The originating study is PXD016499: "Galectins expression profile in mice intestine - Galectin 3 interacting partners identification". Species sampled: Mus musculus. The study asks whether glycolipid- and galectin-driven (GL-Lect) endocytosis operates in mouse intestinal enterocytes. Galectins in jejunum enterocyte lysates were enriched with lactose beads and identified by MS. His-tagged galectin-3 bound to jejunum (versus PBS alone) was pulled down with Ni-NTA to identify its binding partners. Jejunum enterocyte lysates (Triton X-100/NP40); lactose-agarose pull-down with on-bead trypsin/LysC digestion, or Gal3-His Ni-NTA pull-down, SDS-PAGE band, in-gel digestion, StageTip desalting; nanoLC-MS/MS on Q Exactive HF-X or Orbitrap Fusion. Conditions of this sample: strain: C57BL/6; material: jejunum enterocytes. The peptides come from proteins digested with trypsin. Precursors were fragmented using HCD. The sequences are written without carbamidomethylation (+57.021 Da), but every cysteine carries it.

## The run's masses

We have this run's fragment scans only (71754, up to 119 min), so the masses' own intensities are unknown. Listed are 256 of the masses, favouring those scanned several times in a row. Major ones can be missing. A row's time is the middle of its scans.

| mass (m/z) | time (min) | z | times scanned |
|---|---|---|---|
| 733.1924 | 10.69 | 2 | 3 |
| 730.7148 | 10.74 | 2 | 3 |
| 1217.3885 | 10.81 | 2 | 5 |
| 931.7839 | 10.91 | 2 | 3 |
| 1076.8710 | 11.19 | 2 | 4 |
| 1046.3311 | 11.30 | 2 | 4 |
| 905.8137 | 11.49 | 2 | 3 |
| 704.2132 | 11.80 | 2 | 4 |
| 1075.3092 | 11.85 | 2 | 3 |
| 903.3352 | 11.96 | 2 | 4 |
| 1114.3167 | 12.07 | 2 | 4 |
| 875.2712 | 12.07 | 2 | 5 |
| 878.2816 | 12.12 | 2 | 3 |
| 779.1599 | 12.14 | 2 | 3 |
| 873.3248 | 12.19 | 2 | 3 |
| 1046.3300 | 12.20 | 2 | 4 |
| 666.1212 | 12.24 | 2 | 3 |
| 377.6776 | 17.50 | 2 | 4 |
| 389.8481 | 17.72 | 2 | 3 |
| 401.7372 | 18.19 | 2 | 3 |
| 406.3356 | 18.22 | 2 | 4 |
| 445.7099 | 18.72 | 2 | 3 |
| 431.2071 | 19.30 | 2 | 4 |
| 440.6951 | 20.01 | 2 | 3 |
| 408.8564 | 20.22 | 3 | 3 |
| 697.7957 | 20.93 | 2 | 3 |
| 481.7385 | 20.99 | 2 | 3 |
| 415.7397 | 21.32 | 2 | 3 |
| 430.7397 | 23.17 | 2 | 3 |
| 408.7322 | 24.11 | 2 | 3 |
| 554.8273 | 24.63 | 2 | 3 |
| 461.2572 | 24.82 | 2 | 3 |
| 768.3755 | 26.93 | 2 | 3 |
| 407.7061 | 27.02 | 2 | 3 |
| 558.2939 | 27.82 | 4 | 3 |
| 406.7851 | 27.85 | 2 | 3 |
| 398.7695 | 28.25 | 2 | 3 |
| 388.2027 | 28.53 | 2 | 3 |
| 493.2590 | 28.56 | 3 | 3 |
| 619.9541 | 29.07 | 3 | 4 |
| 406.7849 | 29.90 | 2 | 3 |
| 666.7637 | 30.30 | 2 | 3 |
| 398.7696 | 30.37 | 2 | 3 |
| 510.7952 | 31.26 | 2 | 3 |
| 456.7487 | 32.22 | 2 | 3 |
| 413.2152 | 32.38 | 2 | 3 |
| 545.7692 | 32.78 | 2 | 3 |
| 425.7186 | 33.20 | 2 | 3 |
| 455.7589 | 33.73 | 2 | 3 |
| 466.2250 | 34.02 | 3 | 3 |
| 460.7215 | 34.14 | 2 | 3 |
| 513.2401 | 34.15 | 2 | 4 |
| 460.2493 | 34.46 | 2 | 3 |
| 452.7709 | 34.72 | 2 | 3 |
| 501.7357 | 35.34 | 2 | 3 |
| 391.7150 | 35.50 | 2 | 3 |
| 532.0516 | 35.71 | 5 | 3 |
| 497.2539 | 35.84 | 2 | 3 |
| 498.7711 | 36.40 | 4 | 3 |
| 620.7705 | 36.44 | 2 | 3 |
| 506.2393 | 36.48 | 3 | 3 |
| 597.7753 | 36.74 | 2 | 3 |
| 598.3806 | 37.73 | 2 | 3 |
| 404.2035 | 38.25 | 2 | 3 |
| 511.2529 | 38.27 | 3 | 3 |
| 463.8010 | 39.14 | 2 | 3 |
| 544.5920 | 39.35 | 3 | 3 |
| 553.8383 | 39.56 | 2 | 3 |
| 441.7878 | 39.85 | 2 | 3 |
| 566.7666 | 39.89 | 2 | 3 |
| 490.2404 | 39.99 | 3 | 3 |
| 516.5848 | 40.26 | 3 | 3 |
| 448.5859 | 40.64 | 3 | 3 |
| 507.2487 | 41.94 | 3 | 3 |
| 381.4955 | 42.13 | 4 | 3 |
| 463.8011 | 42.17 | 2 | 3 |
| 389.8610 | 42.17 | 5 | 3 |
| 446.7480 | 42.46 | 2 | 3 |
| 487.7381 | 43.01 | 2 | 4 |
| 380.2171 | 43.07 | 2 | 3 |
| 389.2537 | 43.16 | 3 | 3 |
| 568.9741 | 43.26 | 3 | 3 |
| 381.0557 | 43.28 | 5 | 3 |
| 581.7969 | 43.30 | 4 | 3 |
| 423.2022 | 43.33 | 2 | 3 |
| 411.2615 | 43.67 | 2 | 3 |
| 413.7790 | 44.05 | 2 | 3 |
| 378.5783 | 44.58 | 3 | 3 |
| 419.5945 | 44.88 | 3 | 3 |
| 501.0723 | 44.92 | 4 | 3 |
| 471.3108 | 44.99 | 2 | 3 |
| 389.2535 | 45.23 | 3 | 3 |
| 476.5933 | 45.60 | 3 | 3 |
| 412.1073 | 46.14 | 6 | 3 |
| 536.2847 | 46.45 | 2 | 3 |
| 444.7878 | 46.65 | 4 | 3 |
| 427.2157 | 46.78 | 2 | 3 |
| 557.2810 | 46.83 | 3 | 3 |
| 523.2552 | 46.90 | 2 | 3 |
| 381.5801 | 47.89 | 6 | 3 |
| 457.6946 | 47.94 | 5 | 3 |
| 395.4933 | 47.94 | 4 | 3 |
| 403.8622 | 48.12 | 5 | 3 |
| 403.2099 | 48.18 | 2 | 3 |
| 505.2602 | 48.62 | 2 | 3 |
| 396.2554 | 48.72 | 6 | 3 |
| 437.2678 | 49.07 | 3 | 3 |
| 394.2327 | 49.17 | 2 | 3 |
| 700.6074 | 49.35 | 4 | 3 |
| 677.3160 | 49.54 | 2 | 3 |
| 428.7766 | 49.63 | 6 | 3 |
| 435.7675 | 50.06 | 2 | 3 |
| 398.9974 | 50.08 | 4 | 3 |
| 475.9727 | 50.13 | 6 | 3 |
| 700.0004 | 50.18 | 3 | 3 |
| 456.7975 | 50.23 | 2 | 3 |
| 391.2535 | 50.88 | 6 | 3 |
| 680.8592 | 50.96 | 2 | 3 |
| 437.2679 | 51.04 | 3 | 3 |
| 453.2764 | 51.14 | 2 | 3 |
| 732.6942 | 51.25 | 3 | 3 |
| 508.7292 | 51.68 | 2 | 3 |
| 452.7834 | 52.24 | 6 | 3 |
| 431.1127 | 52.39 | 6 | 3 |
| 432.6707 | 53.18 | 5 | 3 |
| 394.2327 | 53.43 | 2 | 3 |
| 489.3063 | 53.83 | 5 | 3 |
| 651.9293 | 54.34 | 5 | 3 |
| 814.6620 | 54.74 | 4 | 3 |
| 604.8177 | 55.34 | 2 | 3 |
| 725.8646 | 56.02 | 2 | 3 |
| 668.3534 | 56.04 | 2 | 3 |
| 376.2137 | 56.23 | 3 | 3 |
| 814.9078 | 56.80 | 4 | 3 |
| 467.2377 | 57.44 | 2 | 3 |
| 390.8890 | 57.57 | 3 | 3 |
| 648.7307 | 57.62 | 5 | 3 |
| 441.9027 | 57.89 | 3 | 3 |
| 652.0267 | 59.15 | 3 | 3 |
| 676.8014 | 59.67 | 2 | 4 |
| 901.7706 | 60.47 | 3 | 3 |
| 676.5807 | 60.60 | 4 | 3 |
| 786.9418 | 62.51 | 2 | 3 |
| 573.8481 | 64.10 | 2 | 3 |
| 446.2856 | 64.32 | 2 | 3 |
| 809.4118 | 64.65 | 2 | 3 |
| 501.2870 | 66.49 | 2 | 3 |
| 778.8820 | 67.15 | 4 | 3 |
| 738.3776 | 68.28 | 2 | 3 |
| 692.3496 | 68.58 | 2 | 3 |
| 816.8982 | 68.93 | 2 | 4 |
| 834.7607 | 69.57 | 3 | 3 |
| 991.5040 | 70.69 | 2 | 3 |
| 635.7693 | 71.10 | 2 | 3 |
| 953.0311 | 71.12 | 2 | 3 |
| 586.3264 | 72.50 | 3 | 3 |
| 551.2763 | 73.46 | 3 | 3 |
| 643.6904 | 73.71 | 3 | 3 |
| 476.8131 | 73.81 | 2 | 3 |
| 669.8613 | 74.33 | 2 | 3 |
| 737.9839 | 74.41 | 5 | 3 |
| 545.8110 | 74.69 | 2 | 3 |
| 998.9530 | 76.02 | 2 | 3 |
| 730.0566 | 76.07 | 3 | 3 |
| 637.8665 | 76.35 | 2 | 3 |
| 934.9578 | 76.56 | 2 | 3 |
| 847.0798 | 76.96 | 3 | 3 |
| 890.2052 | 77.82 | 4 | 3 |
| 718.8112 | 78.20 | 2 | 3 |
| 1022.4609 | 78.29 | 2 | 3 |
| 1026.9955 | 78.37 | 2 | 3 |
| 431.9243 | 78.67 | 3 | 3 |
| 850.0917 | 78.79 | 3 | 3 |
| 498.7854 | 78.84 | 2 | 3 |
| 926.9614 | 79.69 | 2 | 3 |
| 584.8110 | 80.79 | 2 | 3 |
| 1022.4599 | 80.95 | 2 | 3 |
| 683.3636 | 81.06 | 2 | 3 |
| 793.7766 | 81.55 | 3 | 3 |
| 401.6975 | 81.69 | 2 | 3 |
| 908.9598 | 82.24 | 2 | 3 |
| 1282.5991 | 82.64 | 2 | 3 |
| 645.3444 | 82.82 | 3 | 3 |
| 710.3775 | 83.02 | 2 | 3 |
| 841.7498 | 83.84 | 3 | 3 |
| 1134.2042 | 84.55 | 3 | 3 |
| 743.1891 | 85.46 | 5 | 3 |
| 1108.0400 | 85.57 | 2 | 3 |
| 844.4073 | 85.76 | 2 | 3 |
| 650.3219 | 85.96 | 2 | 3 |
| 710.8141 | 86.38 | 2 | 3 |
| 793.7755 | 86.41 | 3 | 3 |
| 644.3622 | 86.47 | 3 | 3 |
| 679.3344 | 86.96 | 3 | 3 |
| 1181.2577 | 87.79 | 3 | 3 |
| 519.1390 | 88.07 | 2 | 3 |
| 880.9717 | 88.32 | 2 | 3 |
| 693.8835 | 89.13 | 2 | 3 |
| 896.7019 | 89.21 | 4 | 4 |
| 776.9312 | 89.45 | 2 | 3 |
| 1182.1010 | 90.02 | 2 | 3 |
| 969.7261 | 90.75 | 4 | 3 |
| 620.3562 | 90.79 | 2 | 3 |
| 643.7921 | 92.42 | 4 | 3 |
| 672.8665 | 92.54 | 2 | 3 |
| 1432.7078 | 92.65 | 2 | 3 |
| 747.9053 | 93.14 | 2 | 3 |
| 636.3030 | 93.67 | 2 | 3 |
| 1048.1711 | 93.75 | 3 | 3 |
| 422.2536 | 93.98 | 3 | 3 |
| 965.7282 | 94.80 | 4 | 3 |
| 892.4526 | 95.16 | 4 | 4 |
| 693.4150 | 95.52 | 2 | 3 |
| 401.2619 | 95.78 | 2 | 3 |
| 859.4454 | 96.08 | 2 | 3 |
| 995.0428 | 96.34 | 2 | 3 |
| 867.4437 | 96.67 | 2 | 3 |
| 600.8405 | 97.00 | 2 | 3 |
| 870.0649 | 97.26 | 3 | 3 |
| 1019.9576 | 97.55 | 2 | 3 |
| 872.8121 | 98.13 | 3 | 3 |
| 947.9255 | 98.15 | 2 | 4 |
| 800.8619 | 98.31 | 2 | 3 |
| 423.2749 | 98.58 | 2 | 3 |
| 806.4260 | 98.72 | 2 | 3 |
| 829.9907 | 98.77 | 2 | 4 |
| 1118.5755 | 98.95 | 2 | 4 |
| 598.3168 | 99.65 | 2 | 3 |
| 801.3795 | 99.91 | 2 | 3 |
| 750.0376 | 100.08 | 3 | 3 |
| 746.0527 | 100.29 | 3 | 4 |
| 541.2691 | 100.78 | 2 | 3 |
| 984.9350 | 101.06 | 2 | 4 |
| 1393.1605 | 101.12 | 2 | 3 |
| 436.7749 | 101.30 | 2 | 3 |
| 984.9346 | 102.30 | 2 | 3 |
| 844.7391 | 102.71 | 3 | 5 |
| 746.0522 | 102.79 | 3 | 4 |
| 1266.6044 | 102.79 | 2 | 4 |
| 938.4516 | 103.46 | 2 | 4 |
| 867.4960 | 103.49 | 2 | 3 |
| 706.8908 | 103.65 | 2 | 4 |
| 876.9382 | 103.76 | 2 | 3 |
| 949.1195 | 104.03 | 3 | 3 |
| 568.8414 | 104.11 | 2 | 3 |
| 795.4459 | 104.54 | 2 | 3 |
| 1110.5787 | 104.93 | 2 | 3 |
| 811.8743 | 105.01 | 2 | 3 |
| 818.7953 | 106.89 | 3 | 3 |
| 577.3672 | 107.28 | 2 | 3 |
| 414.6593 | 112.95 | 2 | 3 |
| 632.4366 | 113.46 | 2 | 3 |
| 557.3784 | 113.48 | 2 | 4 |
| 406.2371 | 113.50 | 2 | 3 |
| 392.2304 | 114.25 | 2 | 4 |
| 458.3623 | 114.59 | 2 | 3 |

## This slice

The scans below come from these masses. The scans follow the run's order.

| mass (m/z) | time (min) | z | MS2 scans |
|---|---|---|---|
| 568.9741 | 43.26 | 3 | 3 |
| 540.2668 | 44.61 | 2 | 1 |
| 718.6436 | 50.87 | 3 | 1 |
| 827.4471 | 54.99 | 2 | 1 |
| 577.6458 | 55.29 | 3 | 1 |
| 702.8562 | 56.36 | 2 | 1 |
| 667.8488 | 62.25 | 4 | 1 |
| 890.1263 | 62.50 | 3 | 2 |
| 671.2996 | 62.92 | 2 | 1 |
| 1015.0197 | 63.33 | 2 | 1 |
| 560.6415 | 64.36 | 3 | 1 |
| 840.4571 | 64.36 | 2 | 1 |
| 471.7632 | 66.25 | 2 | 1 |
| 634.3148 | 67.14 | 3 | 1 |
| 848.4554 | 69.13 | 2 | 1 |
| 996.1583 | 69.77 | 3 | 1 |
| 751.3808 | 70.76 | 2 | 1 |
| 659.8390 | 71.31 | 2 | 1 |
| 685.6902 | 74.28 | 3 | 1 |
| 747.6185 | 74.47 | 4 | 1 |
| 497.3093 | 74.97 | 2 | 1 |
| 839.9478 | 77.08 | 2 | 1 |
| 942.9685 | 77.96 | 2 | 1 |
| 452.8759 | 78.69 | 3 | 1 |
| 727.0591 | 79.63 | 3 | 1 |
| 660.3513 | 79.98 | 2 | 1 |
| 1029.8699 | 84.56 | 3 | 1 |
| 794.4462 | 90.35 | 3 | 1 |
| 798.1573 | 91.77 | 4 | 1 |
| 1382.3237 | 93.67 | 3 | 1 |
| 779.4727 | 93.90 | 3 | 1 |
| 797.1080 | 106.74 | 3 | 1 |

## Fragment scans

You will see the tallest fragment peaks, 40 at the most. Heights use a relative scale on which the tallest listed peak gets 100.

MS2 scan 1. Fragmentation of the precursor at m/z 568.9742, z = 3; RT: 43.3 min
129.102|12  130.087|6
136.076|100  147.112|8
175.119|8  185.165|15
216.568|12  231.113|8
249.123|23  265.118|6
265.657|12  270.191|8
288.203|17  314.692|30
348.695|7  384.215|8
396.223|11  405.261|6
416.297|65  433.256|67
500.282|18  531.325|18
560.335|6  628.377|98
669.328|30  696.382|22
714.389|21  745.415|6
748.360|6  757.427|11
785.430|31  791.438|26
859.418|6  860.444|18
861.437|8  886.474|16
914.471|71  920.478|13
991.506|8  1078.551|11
Fragment assignments:
147.112: y(1)
416.297: y(3)
531.325: y(4)
628.377: y(5)
314.692: y(5)^2
791.438: y(6)
396.223: y(6)^2
920.478: y(7)
1078.551: y(9)
270.191: b(2)
433.256: b(3)
265.657: b(4)^2
714.389: b(6)
785.430: b(7)
914.471: b(8)
129.102: y(1)-H2O
130.087: y(1)-NH3
696.382: b(6)-H2O
348.695: b(6)-H2O^2
384.215: b(7)-H2O^2
405.261: a(3)
886.474: a(8)
136.076: immonium Y
Candidate: RLYPPSAEYPDLRK (confidence 99%)

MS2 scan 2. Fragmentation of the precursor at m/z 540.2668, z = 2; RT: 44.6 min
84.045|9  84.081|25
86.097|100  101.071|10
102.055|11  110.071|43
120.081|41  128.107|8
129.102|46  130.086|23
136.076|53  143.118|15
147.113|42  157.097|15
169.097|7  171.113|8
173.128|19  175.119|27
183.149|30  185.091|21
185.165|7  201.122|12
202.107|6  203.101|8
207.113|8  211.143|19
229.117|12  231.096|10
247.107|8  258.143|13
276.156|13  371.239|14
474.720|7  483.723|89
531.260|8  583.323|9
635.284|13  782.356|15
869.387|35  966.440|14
Fragment assignments:
147.113: y(1)
276.156: y(2)
635.284: y(5)
782.356: y(6)
869.387: y(7)
966.440: y(8)
483.723: y(8)^2
211.143: b(2)
129.102: y(1)-H2O
130.086: y(1)-NH3
258.143: y(2)-H2O
474.720: y(8)-H2O^2
183.149: a(2)
531.260: parent-H2O^2
157.097: internal PS-CO
185.091: internal PS
203.101: internal TE-CO
231.096: internal TE
84.045: immonium E-H2O
84.081: immonium K-NH3
86.097: immonium L/I
102.055: immonium E
120.081: immonium F
Candidate: LPSFTEEEK (confidence 99%)

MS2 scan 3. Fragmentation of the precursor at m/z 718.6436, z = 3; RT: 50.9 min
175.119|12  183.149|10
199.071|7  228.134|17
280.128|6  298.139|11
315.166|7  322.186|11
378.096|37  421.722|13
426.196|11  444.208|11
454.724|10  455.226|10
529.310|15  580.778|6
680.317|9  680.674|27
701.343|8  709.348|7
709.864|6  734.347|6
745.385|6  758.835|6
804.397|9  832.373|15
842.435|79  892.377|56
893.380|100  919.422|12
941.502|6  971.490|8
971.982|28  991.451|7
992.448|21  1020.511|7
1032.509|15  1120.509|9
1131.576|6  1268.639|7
Fragment assignments:
175.119: y(1)
529.310: y(4)
745.385: y(6)
842.435: y(7)
421.722: y(7)^2
941.502: y(8)
758.835: y(13)^2
832.373: y(14)^2
378.096: b(3)
Candidate: DDM[+15.9949]IFEDCGNVPSEPKER (confidence 90%)
Probable co-eluting peptide: IPPYHYIHVLDQNSNVSR [z=3] - y(7) 804.397, y(8) 919.422, y(9) 1032.509, y(10) 1131.576, y(11) 1268.639

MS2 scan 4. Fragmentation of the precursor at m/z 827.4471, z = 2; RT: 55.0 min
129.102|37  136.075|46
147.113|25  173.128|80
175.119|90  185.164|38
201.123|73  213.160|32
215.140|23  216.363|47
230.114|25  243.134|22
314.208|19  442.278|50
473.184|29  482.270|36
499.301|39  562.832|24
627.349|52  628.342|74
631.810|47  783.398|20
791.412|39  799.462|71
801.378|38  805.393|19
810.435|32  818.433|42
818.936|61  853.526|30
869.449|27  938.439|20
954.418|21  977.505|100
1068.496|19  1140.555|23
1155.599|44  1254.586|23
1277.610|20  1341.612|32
Fragment assignments:
175.119: y(1)
499.301: y(4)
853.526: y(7)
562.832: y(9)^2
627.349: y(10)^2
201.123: b(2)
801.378: b(7)
1155.599: b(10)
482.270: y(4)-NH3
173.128: a(2)
818.433: parent-H2O^2
818.936: parent-NH3^2
Candidate: LSAEERDQLLPNLR (confidence 90%)

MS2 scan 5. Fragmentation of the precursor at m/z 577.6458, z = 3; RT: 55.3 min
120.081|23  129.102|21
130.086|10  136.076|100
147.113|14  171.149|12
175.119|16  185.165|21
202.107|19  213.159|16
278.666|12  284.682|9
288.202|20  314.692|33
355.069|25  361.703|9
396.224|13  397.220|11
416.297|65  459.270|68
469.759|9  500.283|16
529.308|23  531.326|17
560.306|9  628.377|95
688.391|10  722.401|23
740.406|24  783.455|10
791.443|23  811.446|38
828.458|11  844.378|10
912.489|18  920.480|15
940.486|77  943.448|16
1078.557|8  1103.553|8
Against scan 1, the neutral mass is about 26.01 Da heavier. Recurring here: that scan's y(3), y(4), y(5), y(5)^2, y(6), y(6)^2, y(7) and y(9). Moved by the same mass, divided by the ion's charge: scan 1's b(3) to 459.270, b(4)^2 to 278.666, b(6) to 740.406, b(7) to 811.446, b(8) to 940.486.
Fragment assignments:
147.113: y(1)
416.297: y(3)
531.326: y(4)
628.377: y(5)
314.692: y(5)^2
791.443: y(6)
396.224: y(6)^2
920.480: y(7)
1078.557: y(9)
459.270: b(3)
278.666: b(4)^2
740.406: b(6)
811.446: b(7)
940.486: b(8)
1103.553: b(9)
129.102: y(1)-H2O
130.086: y(1)-NH3
722.401: b(6)-H2O
361.703: b(6)-H2O^2
397.220: b(7)-H2O^2
783.455: a(7)
912.489: a(8)
136.076: immonium Y
Candidate: [+26.0157]-RLYPPSAEYPDLRK (confidence 80%); else something else (confidence 20%)

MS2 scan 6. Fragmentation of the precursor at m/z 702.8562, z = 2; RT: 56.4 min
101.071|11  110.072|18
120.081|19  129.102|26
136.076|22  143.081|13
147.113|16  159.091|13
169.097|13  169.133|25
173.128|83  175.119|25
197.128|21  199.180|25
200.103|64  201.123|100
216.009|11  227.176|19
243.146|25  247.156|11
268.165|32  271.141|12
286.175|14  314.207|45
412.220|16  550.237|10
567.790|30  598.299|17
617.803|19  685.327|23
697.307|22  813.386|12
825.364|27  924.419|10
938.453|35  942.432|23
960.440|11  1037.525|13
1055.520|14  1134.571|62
Fragment assignments:
175.119: y(1)
550.237: y(4)
697.307: y(5)
825.364: y(6)
938.453: y(7)
1037.525: y(8)
1134.571: y(9)
567.790: y(9)^2
143.081: b(2)
200.103: b(3)
271.141: b(4)
243.146: a(4)
268.165: internal APV
101.071: immonium Q
120.081: immonium F
Candidate: AAGAPVLQFTNCR (confidence 99%)

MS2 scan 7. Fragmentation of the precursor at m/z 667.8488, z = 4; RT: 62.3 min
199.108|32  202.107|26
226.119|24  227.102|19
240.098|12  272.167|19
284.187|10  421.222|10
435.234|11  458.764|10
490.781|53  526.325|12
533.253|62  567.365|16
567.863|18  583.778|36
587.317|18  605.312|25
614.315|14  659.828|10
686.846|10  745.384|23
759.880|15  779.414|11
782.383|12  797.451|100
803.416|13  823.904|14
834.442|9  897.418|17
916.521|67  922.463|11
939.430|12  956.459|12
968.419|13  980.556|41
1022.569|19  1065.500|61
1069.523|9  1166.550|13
Fragment assignments: none
Candidate: none found

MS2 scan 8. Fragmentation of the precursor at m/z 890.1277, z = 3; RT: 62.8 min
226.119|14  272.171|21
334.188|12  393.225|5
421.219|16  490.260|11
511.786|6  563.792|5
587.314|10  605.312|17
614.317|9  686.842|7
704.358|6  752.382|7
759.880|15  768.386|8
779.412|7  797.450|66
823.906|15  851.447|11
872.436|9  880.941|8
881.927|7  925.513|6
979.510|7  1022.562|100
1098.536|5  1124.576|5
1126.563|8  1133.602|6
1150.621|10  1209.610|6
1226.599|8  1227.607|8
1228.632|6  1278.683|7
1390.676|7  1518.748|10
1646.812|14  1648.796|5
Fragment assignments:
272.171: y(2)
587.314: y(5)
797.450: y(7)
925.513: y(8)
1022.562: y(9)
511.786: y(9)^2
1150.621: y(10)
1278.683: y(11)
1124.576: y(19)^2
334.188: b(3)
421.219: b(4)
752.382: b(7)
851.447: b(8)
979.510: b(9)
490.260: b(9)^2
563.792: b(10)^2
614.317: b(11)^2
1390.676: b(12)
1518.748: b(13)
759.880: b(13)^2
1646.812: b(14)
823.906: b(14)^2
872.436: b(15)^2
1133.602: y(10)-NH3
1209.610: b(11)-H2O
605.312: b(11)-H2O^2
686.842: b(12)-H2O^2
393.225: a(4)
226.119: internal QP
Candidate: [+26.0157]-LGHSPPHVQFTYQQPQPLSVEPR (confidence 85%); else something else (confidence 15%)

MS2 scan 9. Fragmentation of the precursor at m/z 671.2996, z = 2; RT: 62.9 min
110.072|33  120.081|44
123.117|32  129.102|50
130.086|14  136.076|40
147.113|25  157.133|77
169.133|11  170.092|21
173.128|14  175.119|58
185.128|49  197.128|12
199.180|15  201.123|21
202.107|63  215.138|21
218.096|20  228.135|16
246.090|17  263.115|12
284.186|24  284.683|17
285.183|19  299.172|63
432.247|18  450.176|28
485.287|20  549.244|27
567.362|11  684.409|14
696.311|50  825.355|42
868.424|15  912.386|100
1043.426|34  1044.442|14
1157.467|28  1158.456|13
Fragment assignments:
175.119: y(1)
450.176: y(3)
549.244: y(4)
696.311: y(5)
825.355: y(6)
912.386: y(7)
1043.426: y(8)
1157.467: y(9)
185.128: b(2)
299.172: b(3)
157.133: a(2)
218.096: internal NM-CO
228.135: internal LN
246.090: internal NM
120.081: immonium F
Candidate: ALNMSEFVCDR (confidence 99%)

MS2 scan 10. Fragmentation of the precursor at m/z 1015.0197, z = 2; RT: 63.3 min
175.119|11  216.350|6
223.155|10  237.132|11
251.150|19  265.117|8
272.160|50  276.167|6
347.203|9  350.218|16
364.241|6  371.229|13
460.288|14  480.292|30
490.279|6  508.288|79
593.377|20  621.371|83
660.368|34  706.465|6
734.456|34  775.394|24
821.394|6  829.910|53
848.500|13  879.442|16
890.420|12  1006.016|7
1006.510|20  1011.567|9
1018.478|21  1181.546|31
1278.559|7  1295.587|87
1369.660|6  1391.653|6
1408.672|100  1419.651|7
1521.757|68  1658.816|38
Fragment assignments:
175.119: y(1)
276.167: y(2)
347.203: y(3)
460.288: y(4)
660.368: y(6)
775.394: y(7)
890.420: y(8)
1018.478: y(9)
1181.546: y(10)
1295.587: y(11)
1408.672: y(12)
1521.757: y(13)
1658.816: y(14)
829.910: y(14)^2
879.442: y(15)^2
272.160: b(3)
371.229: b(4)
508.288: b(5)
621.371: b(6)
734.456: b(7)
848.500: b(8)
1011.567: b(9)
1278.559: y(11)-NH3
1391.653: y(12)-NH3
821.394: y(14)-NH3^2
490.279: b(5)-H2O
480.292: a(5)
593.377: a(6)
706.465: a(7)
1006.016: parent-H2O^2
1006.510: parent-NH3^2
223.155: internal HL-CO
251.150: internal HL
350.218: internal IVH
Candidate: SAIVHLINYQDDAELATR (confidence 99%)

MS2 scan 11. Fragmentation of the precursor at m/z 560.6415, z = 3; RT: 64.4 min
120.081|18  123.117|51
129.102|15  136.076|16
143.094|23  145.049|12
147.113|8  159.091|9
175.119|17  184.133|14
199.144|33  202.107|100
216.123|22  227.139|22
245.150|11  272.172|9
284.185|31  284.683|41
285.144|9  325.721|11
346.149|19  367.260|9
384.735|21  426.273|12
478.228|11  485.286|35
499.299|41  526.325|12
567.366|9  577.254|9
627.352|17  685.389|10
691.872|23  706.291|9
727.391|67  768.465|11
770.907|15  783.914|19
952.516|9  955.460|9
Compared with scan 4, the neutral mass is about 26.02 Da heavier. Shared peaks include that scan's y(1), y(4) and y(10)^2. Moved by the same mass: scan 4's b(2) to 227.139.
Fragment assignments:
175.119: y(1)
499.299: y(4)
627.352: y(10)^2
691.872: y(11)^2
727.391: y(12)^2
770.907: y(13)^2
227.139: b(2)
478.228: b(8)^2
199.144: a(2)
Candidate: [+26.0157]-LSAEERDQLLPNLR (confidence 60%); else something else (confidence 40%)

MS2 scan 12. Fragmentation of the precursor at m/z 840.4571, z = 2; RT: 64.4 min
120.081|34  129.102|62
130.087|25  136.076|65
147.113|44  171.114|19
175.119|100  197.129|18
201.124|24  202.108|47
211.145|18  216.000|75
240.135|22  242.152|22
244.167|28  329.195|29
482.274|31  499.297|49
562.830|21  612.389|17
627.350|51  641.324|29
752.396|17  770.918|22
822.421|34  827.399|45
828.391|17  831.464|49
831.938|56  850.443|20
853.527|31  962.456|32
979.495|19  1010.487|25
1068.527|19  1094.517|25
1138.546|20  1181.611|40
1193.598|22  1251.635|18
Relative to scan 4, the neutral mass is about 26.02 Da heavier. Shared peaks include that scan's y(1), y(4), y(7), y(9)^2 and y(10)^2. Moved by the same mass: that scan's b(7) to 827.399, b(10) to 1181.611.
Fragment assignments:
175.119: y(1)
499.297: y(4)
612.389: y(5)
853.527: y(7)
562.830: y(9)^2
627.350: y(10)^2
770.918: y(13)^2
827.399: b(7)
1068.527: b(9)
1181.611: b(10)
482.274: y(4)-NH3
831.464: parent-H2O^2
831.938: parent-NH3^2
Candidate: [+26.0157]-LSAEERDQLLPNLR (confidence 65%); else something else (confidence 35%)

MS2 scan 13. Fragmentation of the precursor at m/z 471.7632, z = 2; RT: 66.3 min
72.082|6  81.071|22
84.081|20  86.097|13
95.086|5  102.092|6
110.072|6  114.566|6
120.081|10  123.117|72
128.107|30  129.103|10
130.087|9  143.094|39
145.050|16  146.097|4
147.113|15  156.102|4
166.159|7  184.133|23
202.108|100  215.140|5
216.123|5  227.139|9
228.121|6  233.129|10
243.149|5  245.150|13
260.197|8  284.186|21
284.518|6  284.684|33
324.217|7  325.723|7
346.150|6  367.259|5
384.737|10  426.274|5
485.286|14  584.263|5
Fragment assignments:
147.113: y(1)
260.197: y(2)
584.263: b(4)
129.103: y(1)-H2O
130.087: y(1)-NH3
146.097: a(1)
233.129: a(2)
72.082: immonium V
84.081: immonium K-NH3
86.097: immonium L/I
110.072: immonium H
120.081: immonium F
Candidate: [+26.0157]-FSWHVIK (confidence 35%); else something else (confidence 65%)

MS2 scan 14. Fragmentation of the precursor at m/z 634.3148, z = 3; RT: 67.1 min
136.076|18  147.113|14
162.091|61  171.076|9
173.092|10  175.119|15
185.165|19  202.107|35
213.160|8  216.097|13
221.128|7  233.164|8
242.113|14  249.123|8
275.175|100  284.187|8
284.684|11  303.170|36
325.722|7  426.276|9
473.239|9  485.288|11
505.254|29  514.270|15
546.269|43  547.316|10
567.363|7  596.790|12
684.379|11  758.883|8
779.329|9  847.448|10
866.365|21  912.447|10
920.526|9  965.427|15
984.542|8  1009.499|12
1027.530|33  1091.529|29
Fragment assignments:
175.119: y(1)
547.316: y(5)
684.379: y(6)
847.448: y(7)
1091.529: y(9)
546.269: y(9)^2
596.790: y(10)^2
303.170: b(2)
1027.530: y(9)-CH4SO
514.270: y(9)-CH4SO^2
473.239: b(4)-H2O
275.175: a(2)
173.092: internal TA
221.128: internal FT-CO
249.123: internal FT
136.076: immonium Y
Candidate: [+26.0157]-IYSTAFTPM[+15.9949]YHAVTTR (confidence 35%); else something else (confidence 65%)

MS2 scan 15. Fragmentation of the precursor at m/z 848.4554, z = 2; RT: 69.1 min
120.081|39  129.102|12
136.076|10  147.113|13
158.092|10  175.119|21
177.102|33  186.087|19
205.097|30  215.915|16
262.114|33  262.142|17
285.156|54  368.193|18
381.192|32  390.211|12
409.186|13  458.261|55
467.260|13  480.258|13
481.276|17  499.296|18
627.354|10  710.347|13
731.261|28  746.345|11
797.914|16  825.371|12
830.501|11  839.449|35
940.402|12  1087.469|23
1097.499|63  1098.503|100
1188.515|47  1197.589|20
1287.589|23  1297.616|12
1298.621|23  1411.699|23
Fragment assignments:
175.119: y(1)
499.296: y(4)
627.354: y(10)^2
1197.589: b(10)
158.092: y(1)-NH3
710.347: b(6)-H2O
825.371: b(7)-H2O
839.449: parent-H2O^2
Candidate: [+42.0106]-LSAEERDQLLPNLR (confidence 25%); else something else (confidence 75%)

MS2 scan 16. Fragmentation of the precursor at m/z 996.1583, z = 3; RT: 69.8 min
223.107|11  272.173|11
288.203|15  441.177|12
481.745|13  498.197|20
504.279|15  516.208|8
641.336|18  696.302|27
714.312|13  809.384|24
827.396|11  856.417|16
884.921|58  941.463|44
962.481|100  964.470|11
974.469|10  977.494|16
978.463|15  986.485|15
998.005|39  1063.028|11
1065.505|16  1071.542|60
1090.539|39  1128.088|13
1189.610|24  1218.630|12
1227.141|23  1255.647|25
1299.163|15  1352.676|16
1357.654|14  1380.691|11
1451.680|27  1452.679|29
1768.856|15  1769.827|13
Fragment assignments:
288.203: y(2)
504.279: y(4)
641.336: y(5)
962.481: y(8)
481.745: y(8)^2
1090.539: y(9)
1189.610: y(10)
1352.676: y(11)
856.417: y(15)^2
1768.856: y(16)
884.921: y(16)^2
941.463: y(17)^2
998.005: y(18)^2
1071.542: y(19)^2
1128.088: y(20)^2
1227.141: y(22)^2
1255.647: y(23)^2
1299.163: y(24)^2
1380.691: y(25)^2
1218.630: b(11)
1063.028: y(19)-NH3^2
516.208: b(5)-H2O
714.312: b(7)-H2O
827.396: b(8)-H2O
974.469: b(9)-H2O
Candidate: EPYSGPTLFLLGGNSTYVQPSHHSEIR (confidence 99%)

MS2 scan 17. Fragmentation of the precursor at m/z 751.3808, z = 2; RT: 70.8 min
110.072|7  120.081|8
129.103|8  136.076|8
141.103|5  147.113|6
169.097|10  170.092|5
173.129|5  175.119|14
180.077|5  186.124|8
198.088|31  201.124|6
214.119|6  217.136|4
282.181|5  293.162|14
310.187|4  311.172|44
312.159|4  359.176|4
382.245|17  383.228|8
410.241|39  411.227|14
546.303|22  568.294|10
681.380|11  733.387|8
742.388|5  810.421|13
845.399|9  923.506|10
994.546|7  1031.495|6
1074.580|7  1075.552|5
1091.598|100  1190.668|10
Fragment assignments: none
Candidate: none found

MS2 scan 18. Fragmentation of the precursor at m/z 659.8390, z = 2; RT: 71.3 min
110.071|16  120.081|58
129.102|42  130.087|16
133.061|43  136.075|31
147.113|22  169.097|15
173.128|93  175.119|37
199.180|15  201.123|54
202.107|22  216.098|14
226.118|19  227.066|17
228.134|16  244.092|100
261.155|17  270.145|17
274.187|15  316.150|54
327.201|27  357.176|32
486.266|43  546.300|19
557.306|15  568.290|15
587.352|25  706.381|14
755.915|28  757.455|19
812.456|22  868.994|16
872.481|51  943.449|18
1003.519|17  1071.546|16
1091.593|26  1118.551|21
Fragment assignments:
175.119: y(1)
274.187: y(2)
587.352: y(5)
757.455: y(7)
872.481: y(8)
1003.519: y(9)
1118.551: y(10)
201.123: b(2)
316.150: b(3)
173.128: a(2)
Candidate: SLDMDGIIAEVR (confidence 99%)
Probable co-eluting peptide: DQLIVNLLKEEQAPQNK [z=3] - y(1) 147.113, b(2) 244.092, y(2) 261.155, b(3) 357.176, y(4) 486.266, y(5) 557.306, y(8) 943.449, y(9) 1071.546

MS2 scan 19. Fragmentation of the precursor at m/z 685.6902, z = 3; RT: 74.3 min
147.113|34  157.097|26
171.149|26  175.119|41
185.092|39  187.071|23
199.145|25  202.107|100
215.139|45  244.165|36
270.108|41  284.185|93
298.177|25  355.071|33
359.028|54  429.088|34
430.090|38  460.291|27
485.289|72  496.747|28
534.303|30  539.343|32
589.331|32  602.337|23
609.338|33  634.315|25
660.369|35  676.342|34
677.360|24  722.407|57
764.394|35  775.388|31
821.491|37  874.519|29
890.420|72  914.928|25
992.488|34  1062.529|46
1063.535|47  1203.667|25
Relative to scan 10, this peptide measures about 26.02 Da heavier. Shared peaks include that scan's y(1), y(4), y(6), y(7) and y(8). Moved by the same mass: that scan's b(3) to 298.177, b(5) to 534.303, b(8) to 874.519.
Fragment assignments:
175.119: y(1)
460.291: y(4)
589.331: y(5)
660.369: y(6)
775.388: y(7)
890.420: y(8)
185.092: b(2)
298.177: b(3)
534.303: b(5)
874.519: b(8)
157.097: a(2)
Candidate: [+26.0157]-SAIVHLINYQDDAELATR (confidence 85%); else something else (confidence 15%)

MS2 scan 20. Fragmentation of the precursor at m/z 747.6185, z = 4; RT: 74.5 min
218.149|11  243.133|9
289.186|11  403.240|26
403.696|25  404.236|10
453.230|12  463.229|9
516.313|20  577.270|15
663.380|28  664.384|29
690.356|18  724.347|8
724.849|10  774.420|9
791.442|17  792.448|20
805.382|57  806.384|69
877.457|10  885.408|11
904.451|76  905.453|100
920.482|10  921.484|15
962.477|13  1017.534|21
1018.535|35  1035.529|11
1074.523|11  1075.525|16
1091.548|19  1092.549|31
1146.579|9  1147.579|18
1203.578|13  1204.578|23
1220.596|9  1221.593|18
Fragment assignments:
962.477: y(8)
885.408: y(16)^2
Candidate: EPYSGPTLFLLGGN[+0.9840]STYVQPSHHSEIR (confidence 30%); else SLGKNYKEPEPAPNSVSITGSVDDHFAK (confidence 10%); else EPYSGPTLFLLGGNSTYVQ[+0.9840]PSHHSEIR (confidence 5%); else something else (confidence 55%)

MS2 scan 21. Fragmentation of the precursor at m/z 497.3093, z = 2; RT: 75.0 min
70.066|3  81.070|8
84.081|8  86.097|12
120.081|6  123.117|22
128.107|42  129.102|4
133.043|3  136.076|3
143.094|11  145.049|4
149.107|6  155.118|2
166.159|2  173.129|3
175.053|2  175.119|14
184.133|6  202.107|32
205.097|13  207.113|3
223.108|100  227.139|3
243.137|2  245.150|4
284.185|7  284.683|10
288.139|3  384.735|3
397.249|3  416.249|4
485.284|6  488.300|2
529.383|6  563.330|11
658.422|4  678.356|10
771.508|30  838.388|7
Fragment assignments:
529.383: y(4)
397.249: y(6)^2
129.102: y(1)-H2O
173.129: a(2)
488.300: parent-H2O^2
84.081: immonium K-NH3
86.097: immonium L/I
136.076: immonium Y
Candidate: VTYTLLRK (confidence 90%)

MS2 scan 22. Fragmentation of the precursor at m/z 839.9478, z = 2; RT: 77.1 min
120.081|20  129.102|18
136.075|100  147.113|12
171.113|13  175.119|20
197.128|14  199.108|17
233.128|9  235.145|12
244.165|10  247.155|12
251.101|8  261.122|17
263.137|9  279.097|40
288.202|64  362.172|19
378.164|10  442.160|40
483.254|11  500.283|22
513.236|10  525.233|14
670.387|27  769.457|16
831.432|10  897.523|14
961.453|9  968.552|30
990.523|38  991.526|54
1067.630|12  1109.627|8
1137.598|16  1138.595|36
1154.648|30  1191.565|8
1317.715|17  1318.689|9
Fragment assignments:
175.119: y(1)
288.202: y(2)
500.283: y(4)
670.387: y(6)
769.457: y(7)
897.523: y(8)
968.552: y(9)
1067.630: y(10)
1154.648: y(11)
1317.715: y(12)
199.108: b(2)
362.172: b(3)
525.233: b(4)
483.254: y(4)-NH3
171.113: a(2)
831.432: parent-NH3^2
233.128: internal PY-CO
251.101: internal YS
261.122: internal PY
513.236: internal YYSV
136.075: immonium Y
Candidate: TPYYSVAQVGIPDLR (confidence 99%)

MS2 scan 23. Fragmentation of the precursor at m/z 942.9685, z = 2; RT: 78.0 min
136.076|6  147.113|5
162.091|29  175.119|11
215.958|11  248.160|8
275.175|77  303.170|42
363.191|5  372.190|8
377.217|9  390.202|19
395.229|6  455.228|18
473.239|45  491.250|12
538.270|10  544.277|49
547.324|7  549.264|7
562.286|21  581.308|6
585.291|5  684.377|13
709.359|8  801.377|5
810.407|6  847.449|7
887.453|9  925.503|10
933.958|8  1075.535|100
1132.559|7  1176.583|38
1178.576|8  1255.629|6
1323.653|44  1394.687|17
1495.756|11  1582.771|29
Fragment assignments:
175.119: y(1)
377.217: y(3)
547.324: y(5)
684.377: y(6)
847.449: y(7)
1075.535: y(9)
538.270: y(9)^2
1176.583: y(10)
1323.653: y(11)
1394.687: y(12)
1582.771: y(14)
303.170: b(2)
390.202: b(3)
491.250: b(4)
562.286: b(5)
709.359: b(6)
810.407: b(7)
372.190: b(3)-H2O
473.239: b(4)-H2O
544.277: b(5)-H2O
275.175: a(2)
933.958: parent-H2O^2
136.076: immonium Y
Candidate: [+26.0157]-IYSTAFTPMYHAVTTR (confidence 90%)

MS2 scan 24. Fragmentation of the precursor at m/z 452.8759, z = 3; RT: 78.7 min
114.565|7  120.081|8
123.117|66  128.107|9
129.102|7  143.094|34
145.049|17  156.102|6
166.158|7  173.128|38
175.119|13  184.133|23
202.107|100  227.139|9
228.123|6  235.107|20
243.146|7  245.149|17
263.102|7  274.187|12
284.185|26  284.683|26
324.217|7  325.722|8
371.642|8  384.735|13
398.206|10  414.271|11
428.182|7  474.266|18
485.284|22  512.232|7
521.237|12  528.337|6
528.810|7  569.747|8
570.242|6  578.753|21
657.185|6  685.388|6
Fragment assignments:
175.119: y(1)
274.187: y(2)
474.266: y(4)
521.237: y(9)^2
578.753: y(10)^2
657.185: b(6)
512.232: y(9)-H2O^2
569.747: y(10)-H2O^2
570.242: y(10)-NH3^2
173.128: a(2)
Candidate: SLDMDGIIAEVR with a calcium ion in place of two protons (+37.947 Da) (unlocalised) (confidence 90%)

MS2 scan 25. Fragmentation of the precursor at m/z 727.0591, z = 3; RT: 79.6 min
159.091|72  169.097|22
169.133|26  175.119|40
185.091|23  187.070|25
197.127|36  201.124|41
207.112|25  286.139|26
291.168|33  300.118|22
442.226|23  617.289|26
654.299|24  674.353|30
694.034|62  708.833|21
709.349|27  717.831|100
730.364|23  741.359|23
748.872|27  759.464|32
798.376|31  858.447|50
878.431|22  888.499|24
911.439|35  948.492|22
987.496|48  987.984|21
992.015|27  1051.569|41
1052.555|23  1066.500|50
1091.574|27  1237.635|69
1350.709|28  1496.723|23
Fragment assignments:
759.464: y(7)
888.499: y(8)
1051.569: y(9)
1237.635: y(11)
1350.709: y(12)
948.492: y(17)^2
992.015: y(18)^2
694.034: y(19)^3
197.127: b(2)
169.133: a(2)
286.139: internal DGL
300.118: internal PSD
617.289: internal PSDGLF
Candidate: VPSDGLFLIGEYEGKVQLSK (confidence 90%)

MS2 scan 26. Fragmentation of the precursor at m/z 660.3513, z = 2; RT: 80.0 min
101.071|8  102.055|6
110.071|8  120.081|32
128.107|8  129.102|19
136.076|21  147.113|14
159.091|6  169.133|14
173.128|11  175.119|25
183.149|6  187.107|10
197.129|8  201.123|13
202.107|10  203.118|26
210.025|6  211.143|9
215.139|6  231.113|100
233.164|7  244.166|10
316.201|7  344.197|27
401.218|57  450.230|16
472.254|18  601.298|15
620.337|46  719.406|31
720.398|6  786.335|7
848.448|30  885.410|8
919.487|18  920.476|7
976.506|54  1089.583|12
Fragment assignments:
175.119: y(1)
450.230: y(4)
620.337: y(6)
719.406: y(7)
848.448: y(8)
919.487: y(9)
976.506: y(10)
1089.583: y(11)
231.113: b(2)
344.197: b(3)
401.218: b(4)
472.254: b(5)
601.298: b(6)
203.118: a(2)
316.201: a(3)
173.128: internal IS-CO
201.123: internal IS
102.055: immonium E
120.081: immonium F
Candidate: [+26.0157]-FGLGAEVGISTSR (confidence 90%)

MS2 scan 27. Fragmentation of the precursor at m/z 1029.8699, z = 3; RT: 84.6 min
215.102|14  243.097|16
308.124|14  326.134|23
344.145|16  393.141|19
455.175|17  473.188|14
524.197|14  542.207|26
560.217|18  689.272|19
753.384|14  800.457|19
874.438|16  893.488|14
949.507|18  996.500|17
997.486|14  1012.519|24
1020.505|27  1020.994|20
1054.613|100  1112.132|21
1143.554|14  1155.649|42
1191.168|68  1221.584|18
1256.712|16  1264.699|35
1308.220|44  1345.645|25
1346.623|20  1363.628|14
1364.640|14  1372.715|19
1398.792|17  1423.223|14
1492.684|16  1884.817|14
Fragment assignments:
800.457: y(7)
1054.613: y(19)^2
1112.132: y(20)^2
1155.649: y(21)^2
1191.168: y(22)^2
1264.699: y(23)^2
1308.220: y(24)^2
1372.715: y(25)^2
243.097: b(2)
344.145: b(3)
473.188: b(4)
560.217: b(5)
326.134: b(3)-H2O
455.175: b(4)-H2O
542.207: b(5)-H2O
689.272: b(6)-H2O
215.102: a(2)
Candidate: [+42.0106]-EATESFASDPILYRPVAVALDTKGPEIR (confidence 40%); else something else (confidence 60%)

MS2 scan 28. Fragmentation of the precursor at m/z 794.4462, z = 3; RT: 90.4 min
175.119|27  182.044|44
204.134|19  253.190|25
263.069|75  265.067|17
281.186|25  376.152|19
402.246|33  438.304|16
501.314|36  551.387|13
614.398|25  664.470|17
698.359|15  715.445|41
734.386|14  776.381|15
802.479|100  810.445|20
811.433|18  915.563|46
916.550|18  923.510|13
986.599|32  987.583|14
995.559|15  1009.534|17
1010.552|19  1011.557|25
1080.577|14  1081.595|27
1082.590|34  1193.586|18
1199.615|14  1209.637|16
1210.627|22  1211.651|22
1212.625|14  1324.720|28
Fragment assignments: none
Candidate: not identified

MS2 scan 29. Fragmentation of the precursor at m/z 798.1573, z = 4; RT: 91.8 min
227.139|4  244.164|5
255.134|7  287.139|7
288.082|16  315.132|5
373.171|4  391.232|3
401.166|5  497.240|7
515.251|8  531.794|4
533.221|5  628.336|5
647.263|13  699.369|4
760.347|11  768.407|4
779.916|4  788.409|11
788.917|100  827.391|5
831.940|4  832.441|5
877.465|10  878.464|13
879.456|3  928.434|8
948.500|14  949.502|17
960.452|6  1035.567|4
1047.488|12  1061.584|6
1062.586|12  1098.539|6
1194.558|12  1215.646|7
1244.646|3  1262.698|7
Fragment assignments:
827.391: y(7)
928.434: y(8)
1098.539: y(10)
831.940: y(16)^2
1215.646: y(23)^2
255.134: b(2)
533.221: b(4)
647.263: b(5)
760.347: b(6)
227.139: a(2)
832.441: y(16)^2 M+1
Candidate: [+26.0157]-LDYDNIPTVVFSHPPIGTVGLTEDEAVHK (confidence 35%); else something else (confidence 65%)

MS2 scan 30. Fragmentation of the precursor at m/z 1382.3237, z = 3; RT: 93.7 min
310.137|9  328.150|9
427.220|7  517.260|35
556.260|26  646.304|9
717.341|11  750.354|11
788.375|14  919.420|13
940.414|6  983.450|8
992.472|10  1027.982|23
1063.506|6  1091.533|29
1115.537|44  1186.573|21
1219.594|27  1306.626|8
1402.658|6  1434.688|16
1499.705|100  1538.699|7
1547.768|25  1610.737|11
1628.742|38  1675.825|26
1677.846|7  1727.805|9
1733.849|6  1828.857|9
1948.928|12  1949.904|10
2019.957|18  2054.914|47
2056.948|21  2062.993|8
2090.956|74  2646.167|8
Fragment assignments:
517.260: y(5)
646.304: y(6)
717.341: y(7)
788.375: y(8)
919.420: y(9)
1115.537: y(11)
1186.573: y(12)
1402.658: y(14)
1499.705: y(15)
750.354: y(15)^2
1628.742: y(16)
1727.805: y(17)
1828.857: y(18)
1027.982: y(20)^2
1063.506: y(21)^2
992.472: b(8)
1091.533: b(9)
1219.594: b(10)
1306.626: b(11)
1434.688: b(12)
1547.768: b(13)
1675.825: b(14)
1948.928: b(17)
2019.957: b(18)
1610.737: y(16)-H2O
1949.904: y(37)-H2O^2
310.137: internal PET-H2O
328.150: internal PET
427.220: internal PETV
556.260: internal PETVE
Candidate: DLESLRDYVQSQLQGSEAAPETVEPSEAPVMAAEPTGDK (confidence 99%)

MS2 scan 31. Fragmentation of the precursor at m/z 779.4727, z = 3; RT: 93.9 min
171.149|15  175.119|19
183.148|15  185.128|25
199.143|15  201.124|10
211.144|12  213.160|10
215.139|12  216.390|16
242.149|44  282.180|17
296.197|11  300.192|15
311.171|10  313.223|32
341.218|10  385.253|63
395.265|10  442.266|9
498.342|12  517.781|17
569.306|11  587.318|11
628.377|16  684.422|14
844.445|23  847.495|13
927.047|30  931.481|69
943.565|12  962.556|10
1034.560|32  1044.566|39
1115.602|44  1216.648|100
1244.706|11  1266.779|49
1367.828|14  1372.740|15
Fragment assignments:
175.119: y(1)
628.377: y(5)
943.565: y(8)
1266.779: y(11)
1367.828: y(12)
684.422: y(12)^2
927.047: y(17)^2
962.556: y(18)^2
199.143: b(2)
300.192: b(3)
385.253: y(3)-NH3
282.180: b(3)-H2O
395.265: b(4)-H2O
171.149: a(2)
587.318: internal PGLFAT
Candidate: VVTIAPGLFATPLLTTLPEKVR (confidence 90%)
Probable co-eluting peptide: LAGVTALSCWLPLR [z=2] - b(2) 185.128, b(3) 242.149, b(4) 341.218, b(5) 442.266, y(4) 498.342, y(6) 844.445, y(7) 931.481, y(8) 1044.566, y(9) 1115.602, y(10) 1216.648, y(12) 1372.740

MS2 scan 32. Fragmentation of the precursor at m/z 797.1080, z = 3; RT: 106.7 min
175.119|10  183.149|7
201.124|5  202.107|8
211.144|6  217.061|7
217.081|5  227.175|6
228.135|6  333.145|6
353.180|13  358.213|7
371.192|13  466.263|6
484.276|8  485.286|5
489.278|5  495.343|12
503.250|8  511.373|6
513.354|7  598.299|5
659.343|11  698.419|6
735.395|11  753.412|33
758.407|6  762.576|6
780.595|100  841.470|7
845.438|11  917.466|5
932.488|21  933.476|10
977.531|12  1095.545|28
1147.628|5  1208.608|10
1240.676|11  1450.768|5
Fragment assignments:
175.119: y(1)
659.343: y(5)
758.407: y(6)
845.438: y(7)
932.488: y(8)
1095.545: y(9)
1208.608: y(10)
371.192: b(3)
484.276: b(4)
841.470: b(7)
353.180: b(3)-H2O
466.263: b(4)-H2O
358.213: internal PLF
698.419: internal PLFVQL
Candidate: [+42.0106]-LNTIPLFVQLLYSSVENIQR (confidence 85%); else something else (confidence 15%)

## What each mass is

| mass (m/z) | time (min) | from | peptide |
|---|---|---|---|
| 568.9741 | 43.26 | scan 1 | RLYPPSAEYPDLRK |
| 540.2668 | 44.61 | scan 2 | LPSFTEEEK |
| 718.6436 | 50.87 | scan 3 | DDM[+15.9949]IFEDCGNVPSEPKER |
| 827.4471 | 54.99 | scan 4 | LSAEERDQLLPNLR |
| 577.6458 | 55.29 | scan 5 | [+26.0157]-RLYPPSAEYPDLRK (uncertain) |
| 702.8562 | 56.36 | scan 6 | AAGAPVLQFTNCR |
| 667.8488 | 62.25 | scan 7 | unknown |
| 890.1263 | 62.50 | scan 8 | [+26.0157]-LGHSPPHVQFTYQQPQPLSVEPR |
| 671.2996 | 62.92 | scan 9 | ALNMSEFVCDR |
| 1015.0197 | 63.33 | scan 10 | SAIVHLINYQDDAELATR |
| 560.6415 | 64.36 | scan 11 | [+26.0157]-LSAEERDQLLPNLR (uncertain) |
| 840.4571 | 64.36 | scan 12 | [+26.0157]-LSAEERDQLLPNLR (uncertain) |
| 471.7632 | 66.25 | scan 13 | [+26.0157]-FSWHVIK (only a guess) |
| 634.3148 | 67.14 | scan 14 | [+26.0157]-IYSTAFTPM[+15.9949]YHAVTTR (only a guess) |
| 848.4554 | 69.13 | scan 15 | [+42.0106]-LSAEERDQLLPNLR (only a guess) |
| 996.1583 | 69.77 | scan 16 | EPYSGPTLFLLGGNSTYVQPSHHSEIR |
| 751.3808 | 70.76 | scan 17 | unknown |
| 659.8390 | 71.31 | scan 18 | SLDMDGIIAEVR |
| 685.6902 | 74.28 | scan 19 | [+26.0157]-SAIVHLINYQDDAELATR |
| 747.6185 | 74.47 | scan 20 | EPYSGPTLFLLGGN[+0.9840]STYVQPSHHSEIR (only a guess) |
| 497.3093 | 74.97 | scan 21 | VTYTLLRK |
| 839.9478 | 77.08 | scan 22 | TPYYSVAQVGIPDLR |
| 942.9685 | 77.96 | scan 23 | [+26.0157]-IYSTAFTPMYHAVTTR |
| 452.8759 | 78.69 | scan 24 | SLDMDGIIAEVR with a calcium ion in place of two protons (+37.947 Da); the site is not settled |
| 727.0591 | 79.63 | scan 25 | VPSDGLFLIGEYEGKVQLSK |
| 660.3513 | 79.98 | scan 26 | [+26.0157]-FGLGAEVGISTSR |
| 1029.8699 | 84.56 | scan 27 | [+42.0106]-EATESFASDPILYRPVAVALDTKGPEIR (only a guess) |
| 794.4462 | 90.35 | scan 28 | unknown |
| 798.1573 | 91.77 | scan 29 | [+26.0157]-LDYDNIPTVVFSHPPIGTVGLTEDEAVHK (only a guess) |
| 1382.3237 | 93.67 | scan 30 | DLESLRDYVQSQLQGSEAAPETVEPSEAPVMAAEPTGDK |
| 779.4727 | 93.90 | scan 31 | VVTIAPGLFATPLLTTLPEKVR |
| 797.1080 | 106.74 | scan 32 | [+42.0106]-LNTIPLFVQLLYSSVENIQR |